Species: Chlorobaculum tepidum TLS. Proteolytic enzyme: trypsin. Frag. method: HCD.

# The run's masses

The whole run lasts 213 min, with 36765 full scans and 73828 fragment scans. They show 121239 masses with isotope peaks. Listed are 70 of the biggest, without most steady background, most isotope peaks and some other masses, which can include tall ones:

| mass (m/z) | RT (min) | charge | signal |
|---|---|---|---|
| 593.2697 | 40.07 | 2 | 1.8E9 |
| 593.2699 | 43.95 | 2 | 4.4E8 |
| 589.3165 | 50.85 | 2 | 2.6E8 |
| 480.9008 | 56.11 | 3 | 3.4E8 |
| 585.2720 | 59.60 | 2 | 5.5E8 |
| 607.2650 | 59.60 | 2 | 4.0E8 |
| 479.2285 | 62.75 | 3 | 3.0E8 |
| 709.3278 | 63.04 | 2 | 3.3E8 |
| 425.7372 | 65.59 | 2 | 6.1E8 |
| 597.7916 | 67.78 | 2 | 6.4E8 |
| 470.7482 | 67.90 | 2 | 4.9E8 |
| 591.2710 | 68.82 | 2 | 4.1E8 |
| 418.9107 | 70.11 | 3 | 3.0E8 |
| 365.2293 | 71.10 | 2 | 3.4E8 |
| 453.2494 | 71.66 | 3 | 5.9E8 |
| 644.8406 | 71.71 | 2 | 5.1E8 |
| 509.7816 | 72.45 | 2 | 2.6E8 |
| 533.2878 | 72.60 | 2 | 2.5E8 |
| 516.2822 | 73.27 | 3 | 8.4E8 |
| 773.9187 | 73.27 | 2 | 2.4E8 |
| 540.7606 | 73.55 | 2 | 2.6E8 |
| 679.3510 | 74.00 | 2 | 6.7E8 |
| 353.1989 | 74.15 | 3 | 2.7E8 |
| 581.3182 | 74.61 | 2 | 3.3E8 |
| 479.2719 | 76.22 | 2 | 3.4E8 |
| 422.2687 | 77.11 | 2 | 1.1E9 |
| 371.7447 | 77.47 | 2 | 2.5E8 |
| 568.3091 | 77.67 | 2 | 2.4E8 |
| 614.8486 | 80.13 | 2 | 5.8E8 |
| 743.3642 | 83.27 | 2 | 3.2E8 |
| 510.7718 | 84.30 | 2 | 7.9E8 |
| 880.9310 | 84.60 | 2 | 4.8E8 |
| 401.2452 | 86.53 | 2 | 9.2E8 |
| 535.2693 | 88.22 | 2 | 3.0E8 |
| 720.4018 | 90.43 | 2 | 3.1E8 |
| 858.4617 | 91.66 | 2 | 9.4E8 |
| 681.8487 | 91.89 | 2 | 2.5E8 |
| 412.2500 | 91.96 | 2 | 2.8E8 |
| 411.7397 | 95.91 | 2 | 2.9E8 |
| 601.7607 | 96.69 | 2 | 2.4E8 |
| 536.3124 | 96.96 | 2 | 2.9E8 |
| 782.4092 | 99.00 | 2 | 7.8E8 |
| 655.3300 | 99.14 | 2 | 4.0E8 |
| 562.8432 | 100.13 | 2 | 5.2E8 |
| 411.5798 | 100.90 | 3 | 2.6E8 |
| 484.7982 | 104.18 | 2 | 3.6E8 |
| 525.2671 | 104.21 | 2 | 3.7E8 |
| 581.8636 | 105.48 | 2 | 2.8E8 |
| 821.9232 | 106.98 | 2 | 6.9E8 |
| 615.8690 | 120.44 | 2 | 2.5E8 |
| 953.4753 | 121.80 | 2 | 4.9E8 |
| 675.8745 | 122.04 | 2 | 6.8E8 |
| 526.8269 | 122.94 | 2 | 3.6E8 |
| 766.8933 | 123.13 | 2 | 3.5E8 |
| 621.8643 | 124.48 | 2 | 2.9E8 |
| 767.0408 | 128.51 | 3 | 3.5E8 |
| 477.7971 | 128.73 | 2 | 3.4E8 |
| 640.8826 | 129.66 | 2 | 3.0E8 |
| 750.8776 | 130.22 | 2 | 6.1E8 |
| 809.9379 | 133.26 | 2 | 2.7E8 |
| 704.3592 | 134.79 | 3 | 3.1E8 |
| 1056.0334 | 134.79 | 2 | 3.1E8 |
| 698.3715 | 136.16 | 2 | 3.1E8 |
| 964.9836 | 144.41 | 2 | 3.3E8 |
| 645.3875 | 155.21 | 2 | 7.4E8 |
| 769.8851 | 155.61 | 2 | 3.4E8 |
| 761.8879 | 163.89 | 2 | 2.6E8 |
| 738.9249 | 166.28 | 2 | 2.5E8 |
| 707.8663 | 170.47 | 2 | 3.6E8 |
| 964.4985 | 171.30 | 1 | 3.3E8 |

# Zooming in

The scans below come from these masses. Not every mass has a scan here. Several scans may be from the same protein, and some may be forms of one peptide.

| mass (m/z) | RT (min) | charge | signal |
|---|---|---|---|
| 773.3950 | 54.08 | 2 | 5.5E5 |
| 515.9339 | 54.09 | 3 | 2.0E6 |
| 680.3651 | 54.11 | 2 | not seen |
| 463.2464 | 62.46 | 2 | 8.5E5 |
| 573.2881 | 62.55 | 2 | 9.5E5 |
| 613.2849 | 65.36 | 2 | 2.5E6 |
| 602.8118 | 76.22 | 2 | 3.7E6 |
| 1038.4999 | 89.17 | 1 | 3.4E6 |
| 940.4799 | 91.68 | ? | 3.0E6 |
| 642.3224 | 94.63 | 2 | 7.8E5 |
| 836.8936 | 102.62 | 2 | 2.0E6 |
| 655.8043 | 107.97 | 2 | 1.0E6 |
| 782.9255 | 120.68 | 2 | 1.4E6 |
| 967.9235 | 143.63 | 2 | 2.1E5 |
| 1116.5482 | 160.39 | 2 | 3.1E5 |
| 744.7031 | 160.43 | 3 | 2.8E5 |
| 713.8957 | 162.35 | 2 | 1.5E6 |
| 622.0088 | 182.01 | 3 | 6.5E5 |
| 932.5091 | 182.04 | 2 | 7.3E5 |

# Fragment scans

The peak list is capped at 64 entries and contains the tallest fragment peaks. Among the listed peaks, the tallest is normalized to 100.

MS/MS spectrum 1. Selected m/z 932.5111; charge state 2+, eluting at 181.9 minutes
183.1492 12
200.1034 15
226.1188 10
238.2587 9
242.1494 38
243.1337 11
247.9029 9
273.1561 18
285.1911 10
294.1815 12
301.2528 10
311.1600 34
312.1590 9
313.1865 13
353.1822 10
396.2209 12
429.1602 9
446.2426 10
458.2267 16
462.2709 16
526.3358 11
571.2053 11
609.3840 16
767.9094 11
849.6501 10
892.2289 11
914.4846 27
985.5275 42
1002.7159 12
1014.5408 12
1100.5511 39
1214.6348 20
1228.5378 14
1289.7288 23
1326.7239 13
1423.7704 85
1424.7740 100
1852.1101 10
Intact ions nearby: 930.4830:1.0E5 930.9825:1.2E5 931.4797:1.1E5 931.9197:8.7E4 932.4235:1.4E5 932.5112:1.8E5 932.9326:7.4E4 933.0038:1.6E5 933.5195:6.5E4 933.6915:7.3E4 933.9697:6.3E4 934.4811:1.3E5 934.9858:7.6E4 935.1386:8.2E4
Matched peaks: y8 = 914.4846; y9 +A = 985.5275; y10 +D = 1100.5511; y12 +LI = 1326.7239; y13 +P = 1423.7704; b3 +VAA = 242.1494; b4 +A = 313.1865; y14-NH3++ = 767.9094; a4 = 285.1911; y13 13C = 1424.7740
First choice: VAAAQPLIDAGIGFFAFR (confidence 90%)
Protein: Calcineurin-like phosphoesterase domain-containing protein (CT0725, Q8KEG4)

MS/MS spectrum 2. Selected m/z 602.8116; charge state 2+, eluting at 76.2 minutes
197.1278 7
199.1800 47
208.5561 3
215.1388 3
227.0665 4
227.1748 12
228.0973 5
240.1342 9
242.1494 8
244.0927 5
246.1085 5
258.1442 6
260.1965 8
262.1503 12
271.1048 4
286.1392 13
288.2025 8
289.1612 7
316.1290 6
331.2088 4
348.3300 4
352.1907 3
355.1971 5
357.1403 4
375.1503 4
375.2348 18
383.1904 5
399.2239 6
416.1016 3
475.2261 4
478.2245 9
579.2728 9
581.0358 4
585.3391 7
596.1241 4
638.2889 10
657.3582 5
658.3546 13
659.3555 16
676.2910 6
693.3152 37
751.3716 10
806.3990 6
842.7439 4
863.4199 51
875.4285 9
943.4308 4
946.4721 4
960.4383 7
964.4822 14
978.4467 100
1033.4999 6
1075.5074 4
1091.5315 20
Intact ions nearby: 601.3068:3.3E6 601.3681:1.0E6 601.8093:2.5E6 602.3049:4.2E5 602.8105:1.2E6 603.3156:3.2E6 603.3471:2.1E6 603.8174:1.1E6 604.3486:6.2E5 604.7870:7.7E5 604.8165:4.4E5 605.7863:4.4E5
Matched peaks: y2 +SR = 262.1503; y4 +SE = 478.2245; y5 +T = 579.2728; y6 +N = 693.3152; y7 +L = 806.3990; y8 +G = 863.4199; y9 +D = 978.4467; y10 +L = 1091.5315; b2 +IL = 227.1748; b4 +DG = 399.2239; y6-NH3 = 676.2910; y9-H2O = 960.4383; a2 = 199.1800; internal LDG = 286.1392
First choice: ILDGLNTSESR (confidence 99%)
Protein: Calcineurin-like phosphoesterase domain-containing protein (CT0725, Q8KEG4)
Further peaks fit a co-eluting peptide: LQNVLYADNR (2+, m/z 603.32): b2 = 242.1494; y2 = 289.1612; y4 = 475.2261; y5 = 638.2889; y6 = 751.3716; y8 = 964.4822

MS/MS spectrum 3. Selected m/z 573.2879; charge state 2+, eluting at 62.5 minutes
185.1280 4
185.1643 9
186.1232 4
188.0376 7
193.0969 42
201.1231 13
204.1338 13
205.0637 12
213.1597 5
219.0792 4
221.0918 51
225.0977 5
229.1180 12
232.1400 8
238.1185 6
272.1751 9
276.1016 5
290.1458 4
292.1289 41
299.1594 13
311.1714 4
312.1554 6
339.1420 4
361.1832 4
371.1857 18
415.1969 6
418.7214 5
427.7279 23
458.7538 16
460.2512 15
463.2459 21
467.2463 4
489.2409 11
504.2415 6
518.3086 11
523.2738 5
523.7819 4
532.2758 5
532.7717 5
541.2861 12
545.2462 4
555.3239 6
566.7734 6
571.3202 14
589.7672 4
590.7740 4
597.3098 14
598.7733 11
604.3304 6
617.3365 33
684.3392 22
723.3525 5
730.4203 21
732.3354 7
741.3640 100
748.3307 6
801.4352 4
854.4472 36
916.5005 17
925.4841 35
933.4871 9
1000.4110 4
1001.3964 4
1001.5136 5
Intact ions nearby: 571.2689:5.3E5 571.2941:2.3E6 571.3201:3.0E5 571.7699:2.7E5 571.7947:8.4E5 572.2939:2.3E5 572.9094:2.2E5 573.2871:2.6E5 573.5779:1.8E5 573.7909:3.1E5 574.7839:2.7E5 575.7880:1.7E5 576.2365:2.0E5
Matched peaks: y2 +DR = 290.1458; y4 +GI = 460.2512; y5 +H = 597.3098; y5++ = 299.1594; y6 +S = 684.3392; y7 +G = 741.3640; y7++ = 371.1857; y8 +L = 854.4472; y8++ = 427.7279; y9 +A = 925.4841; y9++ = 463.2459; b2 +GY = 221.0918; b3 +A = 292.1289; y7-H2O = 723.3525; y8-H2O++ = 418.7214; a2 = 193.0969; internal AL = 185.1280; internal ID-CO = 201.1231; internal SH = 225.0977; internal ID = 229.1180; internal GSHG = 339.1420
First choice: GYALGSHGIDR (confidence 99%)
Protein: Calcineurin-like phosphoesterase domain-containing protein (CT0725, Q8KEG4)
Further peaks fit a co-eluting peptide: GM[Oxidation]AMNPVDHPM[Oxidation]GGGEGK (3+, m/z 572.91): y2 = 204.1338; b2 = 205.0637; b3 = 276.1016; y6 = 504.2415; y8 = 748.3307; y10 = 1000.4110

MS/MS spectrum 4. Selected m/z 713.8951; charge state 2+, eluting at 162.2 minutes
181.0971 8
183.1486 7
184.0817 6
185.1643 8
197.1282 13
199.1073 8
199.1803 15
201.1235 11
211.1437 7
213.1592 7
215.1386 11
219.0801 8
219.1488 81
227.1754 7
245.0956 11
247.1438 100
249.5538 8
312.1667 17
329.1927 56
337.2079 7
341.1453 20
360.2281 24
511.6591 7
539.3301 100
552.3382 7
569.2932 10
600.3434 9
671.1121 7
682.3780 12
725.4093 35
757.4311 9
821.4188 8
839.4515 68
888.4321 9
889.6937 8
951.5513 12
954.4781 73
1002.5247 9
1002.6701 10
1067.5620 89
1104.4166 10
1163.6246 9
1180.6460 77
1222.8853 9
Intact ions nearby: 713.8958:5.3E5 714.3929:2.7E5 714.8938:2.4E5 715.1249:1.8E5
Matched peaks: y3 +PGR = 329.1927; y5 +PL = 539.3301; y6 +W = 725.4093; y7 +N = 839.4515; y8 +D = 954.4781; y9 +I = 1067.5620; y10 +I = 1180.6460; b2 +FV = 247.1438; b3 +I = 360.2281; y3-NH3 = 312.1667; y10-NH3 = 1163.6246; a2 = 219.1488; internal PL-CO = 183.1486; internal VI-CO = 185.1643; internal II-CO = 199.1803; internal PL = 211.1437; internal VI = 213.1592; internal II = 227.1754
First choice: FVIIDNWPLPGR (confidence 99%)
Protein: Calcineurin-like phosphoesterase domain-containing protein (CT0725, Q8KEG4)

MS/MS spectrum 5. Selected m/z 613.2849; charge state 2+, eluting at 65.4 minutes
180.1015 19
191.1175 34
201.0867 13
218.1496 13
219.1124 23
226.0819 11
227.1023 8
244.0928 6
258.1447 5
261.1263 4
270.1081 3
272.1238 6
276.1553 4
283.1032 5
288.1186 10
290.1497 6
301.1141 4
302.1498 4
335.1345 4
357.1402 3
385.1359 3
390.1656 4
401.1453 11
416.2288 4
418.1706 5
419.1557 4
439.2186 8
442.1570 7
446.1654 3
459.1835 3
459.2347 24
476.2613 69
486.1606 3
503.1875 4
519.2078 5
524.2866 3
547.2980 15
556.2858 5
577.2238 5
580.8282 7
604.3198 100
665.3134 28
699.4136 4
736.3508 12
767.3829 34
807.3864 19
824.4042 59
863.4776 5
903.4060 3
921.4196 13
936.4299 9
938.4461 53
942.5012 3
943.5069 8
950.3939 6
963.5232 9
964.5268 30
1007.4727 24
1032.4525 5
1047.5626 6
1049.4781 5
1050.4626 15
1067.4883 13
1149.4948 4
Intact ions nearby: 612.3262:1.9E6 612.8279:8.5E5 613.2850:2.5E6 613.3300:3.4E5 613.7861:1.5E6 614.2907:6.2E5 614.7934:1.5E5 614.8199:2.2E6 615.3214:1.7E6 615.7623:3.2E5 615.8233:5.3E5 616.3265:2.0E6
Matched peaks: y4 = 476.2613; y5 +A = 547.2980; y6 +G = 604.3198; y7 +Y = 767.3829; y8 +G = 824.4042; y9 +N = 938.4461; y10 +E = 1067.4883; b3 +SAE = 288.1186; b5 +NG = 459.1835; y4-NH3 = 459.2347; y9-NH3 = 921.4196; y10-H2O = 1049.4781; y10-NH3 = 1050.4626; b3-H2O = 270.1081; b4-NH3 = 385.1359; b5-NH3 = 442.1570; internal AE = 201.0867; internal EN-H2O = 226.0819; internal EN = 244.0928; internal ENG-H2O = 283.1032; internal ENG = 301.1141; internal PGF = 302.1498; internal NGY = 335.1345
First choice: SAENGYGAPGFR (confidence 99%)
Protein: Calcineurin-like phosphoesterase domain-containing protein (CT0725, Q8KEG4)
Further peaks fit a co-eluting peptide: AFAEAAPEYEK (2+, m/z 613.29): b2 = 219.1124; y2 = 276.1553; b3 = 290.1497; y3 = 439.2186; y5 = 665.3134; y6 = 736.3508; y7 = 807.3864; y8 = 936.4299; y9 = 1007.4727

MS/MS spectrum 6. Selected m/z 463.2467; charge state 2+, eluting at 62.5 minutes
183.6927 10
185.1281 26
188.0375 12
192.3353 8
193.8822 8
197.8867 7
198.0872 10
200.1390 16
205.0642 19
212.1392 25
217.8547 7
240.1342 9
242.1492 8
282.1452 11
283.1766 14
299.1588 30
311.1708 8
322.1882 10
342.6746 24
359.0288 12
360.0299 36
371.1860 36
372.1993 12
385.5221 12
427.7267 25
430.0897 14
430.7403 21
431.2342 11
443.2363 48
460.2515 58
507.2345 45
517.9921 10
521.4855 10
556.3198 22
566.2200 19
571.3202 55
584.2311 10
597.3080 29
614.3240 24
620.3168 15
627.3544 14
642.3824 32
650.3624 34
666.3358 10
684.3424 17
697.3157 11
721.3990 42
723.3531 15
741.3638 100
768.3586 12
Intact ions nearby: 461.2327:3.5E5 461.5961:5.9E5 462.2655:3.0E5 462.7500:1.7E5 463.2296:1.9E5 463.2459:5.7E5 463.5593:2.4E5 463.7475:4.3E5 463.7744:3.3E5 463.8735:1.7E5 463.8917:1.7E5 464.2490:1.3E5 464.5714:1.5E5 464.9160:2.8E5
Compared with scan 3, this peptide measures about 220.08 Da lighter. The peaks in common include that scan's y4, y5, y5++, y6, y7, y7++ and y8++.
Matched peaks: y4 = 460.2515; y5 +H = 597.3080; y5++ = 299.1588; y6 +S = 684.3424; y6++ = 342.6746; y7 +G = 741.3638; y7++ = 371.1860; y8++ +L = 427.7267; b2 +AL = 185.1281; b3 +G = 242.1492; y6-H2O = 666.3358; y7-H2O = 723.3531; b4-H2O = 311.1708
First choice: ALGSHGIDR (confidence 99%)
Protein: Calcineurin-like phosphoesterase domain-containing protein (CT0725, Q8KEG4)

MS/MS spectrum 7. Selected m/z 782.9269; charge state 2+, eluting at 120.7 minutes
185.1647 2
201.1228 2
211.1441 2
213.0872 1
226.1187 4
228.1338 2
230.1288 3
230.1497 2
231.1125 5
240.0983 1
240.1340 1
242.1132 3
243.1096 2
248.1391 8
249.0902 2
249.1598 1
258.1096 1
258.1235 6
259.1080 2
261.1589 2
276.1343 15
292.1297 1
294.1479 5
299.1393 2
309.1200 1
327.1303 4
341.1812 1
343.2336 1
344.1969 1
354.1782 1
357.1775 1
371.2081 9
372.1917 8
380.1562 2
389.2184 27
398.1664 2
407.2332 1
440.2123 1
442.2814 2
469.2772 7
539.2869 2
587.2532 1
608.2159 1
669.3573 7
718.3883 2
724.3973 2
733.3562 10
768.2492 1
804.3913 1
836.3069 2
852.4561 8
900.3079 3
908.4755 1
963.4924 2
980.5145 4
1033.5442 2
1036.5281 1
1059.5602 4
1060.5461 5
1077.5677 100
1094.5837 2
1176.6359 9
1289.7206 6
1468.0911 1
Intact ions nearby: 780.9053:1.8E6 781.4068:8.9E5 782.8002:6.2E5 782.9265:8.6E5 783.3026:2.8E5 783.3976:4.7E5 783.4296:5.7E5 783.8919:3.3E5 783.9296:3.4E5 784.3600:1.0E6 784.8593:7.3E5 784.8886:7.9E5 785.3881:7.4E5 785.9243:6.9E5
Matched peaks: y6 = 724.3973; y8 +GA = 852.4561; y9 +Q = 980.5145; y10 +P = 1077.5677; y10++ = 539.2869; y11 +V = 1176.6359; y12 +L = 1289.7206; b2 +QF = 276.1343; b3 +L = 389.2184; y9-NH3 = 963.4924; y10-H2O = 1059.5602; y10-NH3 = 1060.5461; b2-H2O = 258.1235; b2-NH3 = 259.1080; b3-H2O = 371.2081; b3-NH3 = 372.1917; a2 = 248.1391; internal TV = 201.1228; internal PQ = 226.1187; internal FL = 261.1589; internal PQGA = 354.1782
First choice: QFLVPQGASYTVVR (confidence 90%)
Protein: Calcineurin-like phosphoesterase domain-containing protein (CT0725, Q8KEG4)

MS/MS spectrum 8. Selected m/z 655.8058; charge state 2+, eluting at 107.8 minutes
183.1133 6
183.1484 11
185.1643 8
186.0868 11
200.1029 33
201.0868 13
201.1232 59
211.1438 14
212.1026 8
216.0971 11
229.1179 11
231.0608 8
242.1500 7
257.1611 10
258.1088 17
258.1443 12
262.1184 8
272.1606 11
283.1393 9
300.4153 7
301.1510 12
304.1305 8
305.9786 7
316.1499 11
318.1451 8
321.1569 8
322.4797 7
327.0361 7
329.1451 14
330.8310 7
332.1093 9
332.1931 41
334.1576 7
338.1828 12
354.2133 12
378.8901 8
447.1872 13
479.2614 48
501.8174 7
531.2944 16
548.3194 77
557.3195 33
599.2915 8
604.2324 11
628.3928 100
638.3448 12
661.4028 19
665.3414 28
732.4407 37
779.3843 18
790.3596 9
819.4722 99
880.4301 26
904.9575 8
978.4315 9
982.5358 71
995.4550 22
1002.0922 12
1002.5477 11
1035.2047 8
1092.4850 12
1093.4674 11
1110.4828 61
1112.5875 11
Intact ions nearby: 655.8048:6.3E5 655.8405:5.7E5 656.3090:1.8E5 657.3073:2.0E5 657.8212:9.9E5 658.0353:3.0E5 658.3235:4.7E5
Matched peaks: y3 +GQK = 332.1931; y4 +F = 479.2614; y5 +W = 665.3414; y6 +N = 779.3843; y7 +T = 880.4301; y8 +D = 995.4550; y9 +D = 1110.4828; b2 +SL = 201.1232; b3 +D = 316.1499; y2-H2O = 257.1611; y2-NH3 = 258.1443; y8-NH3 = 978.4315; y9-NH3 = 1093.4674; b2-H2O = 183.1133; internal DDT = 332.1093
First choice: SLDDTNWFGQK (confidence 99%)
Protein: Calcineurin-like phosphoesterase domain-containing protein (CT0725, Q8KEG4)
Further peaks fit a co-eluting peptide: AGAEYSALPLYR (2+, m/z 655.84): b3 = 200.1029; b4 = 329.1451; y2 = 338.1828; y4 = 548.3194; y5 = 661.4028; y6 = 732.4407; y7 = 819.4722; y8 = 982.5358

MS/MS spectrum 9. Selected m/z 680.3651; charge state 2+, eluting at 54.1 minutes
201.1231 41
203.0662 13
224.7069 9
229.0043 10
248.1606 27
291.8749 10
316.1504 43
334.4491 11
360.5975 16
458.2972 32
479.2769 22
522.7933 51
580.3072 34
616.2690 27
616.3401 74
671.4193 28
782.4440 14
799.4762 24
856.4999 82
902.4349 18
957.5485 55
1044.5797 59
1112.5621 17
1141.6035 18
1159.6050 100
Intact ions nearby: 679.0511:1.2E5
Matched peaks: y2 +TK = 248.1606; y4 +PL = 458.2972; y6 +GR = 671.4193; y7 +Q = 799.4762; y8 +G = 856.4999; y9 +T = 957.5485; y9++ = 479.2769; y10 +S = 1044.5797; y10++ = 522.7933; y11 +D = 1159.6050; y11++ = 580.3072; b2 +SL = 201.1231; b3 +D = 316.1504; b9 = 902.4349; b11 +PL = 1112.5621; y7-NH3 = 782.4440; y11-H2O = 1141.6035; internal DS = 203.0662
First choice: SLDSTGQGRPLTK (confidence 99%)
Protein: Calcineurin-like phosphoesterase domain-containing protein (CT0725, Q8KEG4)

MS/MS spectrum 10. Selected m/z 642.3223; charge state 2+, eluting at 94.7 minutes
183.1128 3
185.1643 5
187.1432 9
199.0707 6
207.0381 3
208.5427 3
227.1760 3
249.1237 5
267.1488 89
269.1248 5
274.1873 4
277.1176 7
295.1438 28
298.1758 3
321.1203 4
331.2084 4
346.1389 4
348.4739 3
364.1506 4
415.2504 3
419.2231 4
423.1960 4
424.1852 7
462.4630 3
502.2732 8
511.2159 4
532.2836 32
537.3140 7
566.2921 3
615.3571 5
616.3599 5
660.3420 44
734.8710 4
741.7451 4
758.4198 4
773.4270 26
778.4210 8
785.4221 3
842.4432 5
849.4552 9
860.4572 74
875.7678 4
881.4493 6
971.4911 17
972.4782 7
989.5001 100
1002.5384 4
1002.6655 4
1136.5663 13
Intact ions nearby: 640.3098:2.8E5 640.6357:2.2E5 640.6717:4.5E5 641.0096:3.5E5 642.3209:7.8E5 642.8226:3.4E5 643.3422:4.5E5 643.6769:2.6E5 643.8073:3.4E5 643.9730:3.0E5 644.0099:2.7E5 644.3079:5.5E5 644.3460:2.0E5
Matched peaks: y2 +VR = 274.1873; y3 +G = 331.2084; y5 +SN = 532.2836; y6 +Q = 660.3420; y7 +L = 773.4270; y8 +S = 860.4572; y9 +E = 989.5001; y10 +F = 1136.5663; b2 +FF = 295.1438; b3 +E = 424.1852; b4 +S = 511.2159; y8-H2O = 842.4432; y9-H2O = 971.4911; y9-NH3 = 972.4782; a2 = 267.1488; internal FE-CO = 249.1237; internal FE = 277.1176; internal FES-H2O = 346.1389; internal FES = 364.1506
First choice: FFESLQSNGVR (confidence 99%)
Protein: Calcineurin-like phosphoesterase domain-containing protein (CT0725, Q8KEG4)

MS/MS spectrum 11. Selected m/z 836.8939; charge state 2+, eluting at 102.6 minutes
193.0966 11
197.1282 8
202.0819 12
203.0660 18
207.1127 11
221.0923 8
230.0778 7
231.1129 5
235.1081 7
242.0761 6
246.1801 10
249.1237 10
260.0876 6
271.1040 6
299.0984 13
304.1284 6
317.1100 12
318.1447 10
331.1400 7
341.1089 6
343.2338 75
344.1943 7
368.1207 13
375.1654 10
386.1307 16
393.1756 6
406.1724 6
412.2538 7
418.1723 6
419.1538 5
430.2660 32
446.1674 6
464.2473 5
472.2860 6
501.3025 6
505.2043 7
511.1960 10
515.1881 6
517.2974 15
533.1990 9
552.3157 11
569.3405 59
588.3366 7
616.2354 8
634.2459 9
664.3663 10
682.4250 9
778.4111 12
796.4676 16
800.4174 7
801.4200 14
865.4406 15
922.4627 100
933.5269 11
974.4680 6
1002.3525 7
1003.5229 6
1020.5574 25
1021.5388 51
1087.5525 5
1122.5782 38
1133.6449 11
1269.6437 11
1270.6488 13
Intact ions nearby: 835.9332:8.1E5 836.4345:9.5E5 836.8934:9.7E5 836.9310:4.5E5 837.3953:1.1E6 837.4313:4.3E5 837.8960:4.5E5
Matched peaks: y2 +VK = 246.1801; y3 +P = 343.2338; y4 +S = 430.2660; y5 +S = 517.2974; y6 +F = 664.3663; y7 +N = 778.4111; y8 +S = 865.4406; y9 +G = 922.4627; y10 +V = 1021.5388; y11 +T = 1122.5782; y12 +F = 1269.6437; b2 +SD = 203.0660; b3 +G = 260.0876; b4 +G = 317.1100; y4-H2O = 412.2538; y10-H2O = 1003.5229; b3-H2O = 242.0761; b4-H2O = 299.0984; b5-H2O = 386.1307; b6-H2O = 533.1990; b7-H2O = 634.2459; internal PV = 197.1282; internal SN = 202.0819; internal SF-CO = 207.1127; internal DGG = 230.0778; internal FT-H2O = 231.1129; internal SF = 235.1081; internal FT = 249.1237; internal GSFT = 393.1756; internal GSNF = 406.1724; y12 13C = 1270.6488
First choice: SDGGSFTVGSNFSSPVK (confidence 99%)
Protein: Calcineurin-like phosphoesterase domain-containing protein (CT0725, Q8KEG4)

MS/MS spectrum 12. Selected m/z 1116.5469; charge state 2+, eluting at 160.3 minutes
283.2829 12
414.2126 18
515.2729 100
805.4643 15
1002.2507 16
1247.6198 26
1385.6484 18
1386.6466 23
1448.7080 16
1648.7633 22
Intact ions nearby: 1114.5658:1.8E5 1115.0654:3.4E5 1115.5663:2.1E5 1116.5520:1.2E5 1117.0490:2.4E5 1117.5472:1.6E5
Matched peaks: y4 = 515.2729; y12 = 1247.6198; y14 +NS = 1448.7080; y16 +EA = 1648.7633; b3 +WLN = 414.2126
First choice: WLNAVEANSGGAATFIDGPWR (confidence 90%)
Protein: Calcineurin-like phosphoesterase domain-containing protein (CT0725, Q8KEG4)

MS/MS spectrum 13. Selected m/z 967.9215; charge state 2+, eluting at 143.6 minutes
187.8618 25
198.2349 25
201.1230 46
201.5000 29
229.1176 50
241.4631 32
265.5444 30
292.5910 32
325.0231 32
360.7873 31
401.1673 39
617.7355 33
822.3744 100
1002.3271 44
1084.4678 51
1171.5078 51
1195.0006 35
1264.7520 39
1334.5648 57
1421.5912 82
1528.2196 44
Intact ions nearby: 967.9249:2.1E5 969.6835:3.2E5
Matched peaks: y7 = 822.3744; y9 +FD = 1084.4678; y10 +S = 1171.5078; y11 +Y = 1334.5648; y12 +S = 1421.5912; b2 +DL = 229.1176; b4 +DG = 401.1673; a2 = 201.1230
First choice: DLDGLSYSFDFGEGQER (confidence 90%)
Protein: Calcineurin-like phosphoesterase domain-containing protein (CT0725, Q8KEG4)

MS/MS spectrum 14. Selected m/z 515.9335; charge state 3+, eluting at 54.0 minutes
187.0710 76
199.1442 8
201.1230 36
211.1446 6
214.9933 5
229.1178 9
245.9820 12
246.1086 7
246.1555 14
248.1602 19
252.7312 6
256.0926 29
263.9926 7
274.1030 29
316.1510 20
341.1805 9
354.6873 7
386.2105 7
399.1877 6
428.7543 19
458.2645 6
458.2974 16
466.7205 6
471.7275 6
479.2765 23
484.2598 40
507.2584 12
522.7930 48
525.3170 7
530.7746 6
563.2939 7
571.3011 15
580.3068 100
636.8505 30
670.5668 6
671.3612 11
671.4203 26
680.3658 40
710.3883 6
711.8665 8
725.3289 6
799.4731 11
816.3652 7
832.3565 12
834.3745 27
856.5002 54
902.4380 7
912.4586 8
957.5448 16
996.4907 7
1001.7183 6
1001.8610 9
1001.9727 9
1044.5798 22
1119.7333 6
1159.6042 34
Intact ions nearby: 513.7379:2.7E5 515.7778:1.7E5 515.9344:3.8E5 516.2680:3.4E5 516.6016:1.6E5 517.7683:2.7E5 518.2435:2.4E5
Compared with scan 9, this peptide measures about 186.06 Da heavier. The peaks in common include that scan's y7, y8, y9, y9++, y10, y10++, y11 and y11++.
Matched peaks: y2 +TK = 248.1602; y4 +PL = 458.2974; y6 +GR = 671.4203; y7 +Q = 799.4731; y8 +G = 856.5002; y8++ = 428.7543; y9 +T = 957.5448; y9++ = 479.2765; y10 +S = 1044.5798; y10++ = 522.7930; y11 +D = 1159.6042; y11++ = 580.3068; y12++ +L = 636.8505; y13++ +S = 680.3658; b2 +DA = 187.0710; b3 +S = 274.1030; y11-H2O++ = 571.3011; y13-H2O++ = 671.3612; b3-H2O = 256.0926; a3 = 246.1086; internal SL = 201.1230; internal PL = 211.1446; internal LD = 229.1178; internal SLD = 316.1510
First choice: DASLDSTGQGRPLTK (confidence 99%)
Protein: Calcineurin-like phosphoesterase domain-containing protein (CT0725, Q8KEG4)

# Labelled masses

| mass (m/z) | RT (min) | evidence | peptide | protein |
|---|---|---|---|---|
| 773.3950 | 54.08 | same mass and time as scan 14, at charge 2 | DASLDSTGQGRPLTK | Calcineurin-like phosphoesterase domain-containing protein (Q8KEG4) |
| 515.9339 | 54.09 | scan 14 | DASLDSTGQGRPLTK | Calcineurin-like phosphoesterase domain-containing protein (Q8KEG4) |
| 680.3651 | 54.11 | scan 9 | SLDSTGQGRPLTK | Calcineurin-like phosphoesterase domain-containing protein (Q8KEG4) |
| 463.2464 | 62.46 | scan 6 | ALGSHGIDR | Calcineurin-like phosphoesterase domain-containing protein (Q8KEG4) |
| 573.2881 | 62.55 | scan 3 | GYALGSHGIDR | Calcineurin-like phosphoesterase domain-containing protein (Q8KEG4) |
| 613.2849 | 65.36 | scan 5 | SAENGYGAPGFR | Calcineurin-like phosphoesterase domain-containing protein (Q8KEG4) |
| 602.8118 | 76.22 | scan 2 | ILDGLNTSESR | Calcineurin-like phosphoesterase domain-containing protein (Q8KEG4) |
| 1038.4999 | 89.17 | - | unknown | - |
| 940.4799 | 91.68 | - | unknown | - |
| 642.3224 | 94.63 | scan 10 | FFESLQSNGVR | Calcineurin-like phosphoesterase domain-containing protein (Q8KEG4) |
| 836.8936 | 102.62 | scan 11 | SDGGSFTVGSNFSSPVK | Calcineurin-like phosphoesterase domain-containing protein (Q8KEG4) |
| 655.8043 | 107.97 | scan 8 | SLDDTNWFGQK | Calcineurin-like phosphoesterase domain-containing protein (Q8KEG4) |
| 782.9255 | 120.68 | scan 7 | QFLVPQGASYTVVR | Calcineurin-like phosphoesterase domain-containing protein (Q8KEG4) |
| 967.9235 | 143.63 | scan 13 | DLDGLSYSFDFGEGQER | Calcineurin-like phosphoesterase domain-containing protein (Q8KEG4) |
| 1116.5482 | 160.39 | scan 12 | WLNAVEANSGGAATFIDGPWR | Calcineurin-like phosphoesterase domain-containing protein (Q8KEG4) |
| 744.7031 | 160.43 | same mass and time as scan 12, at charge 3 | WLNAVEANSGGAATFIDGPWR | Calcineurin-like phosphoesterase domain-containing protein (Q8KEG4) |
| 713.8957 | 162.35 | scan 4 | FVIIDNWPLPGR | Calcineurin-like phosphoesterase domain-containing protein (Q8KEG4) |
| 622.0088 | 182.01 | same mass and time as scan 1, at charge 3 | VAAAQPLIDAGIGFFAFR | Calcineurin-like phosphoesterase domain-containing protein (Q8KEG4) |
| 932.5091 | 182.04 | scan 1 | VAAAQPLIDAGIGFFAFR | Calcineurin-like phosphoesterase domain-containing protein (Q8KEG4) |

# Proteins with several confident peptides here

- Scans 1, 2, 3, 4, 5, 6, 7, 8, 9, 10, 11, 12, 13 and 14: 14 peptides of Calcineurin-like phosphoesterase domain-containing protein (CT0725, Q8KEG4). These scans cover residues 95-112, 119-130, 144-160, 164-180, 183-194, 261-271, 312-322, 396-409, 419-444, 516-536 and 538-548 of its 571 residues.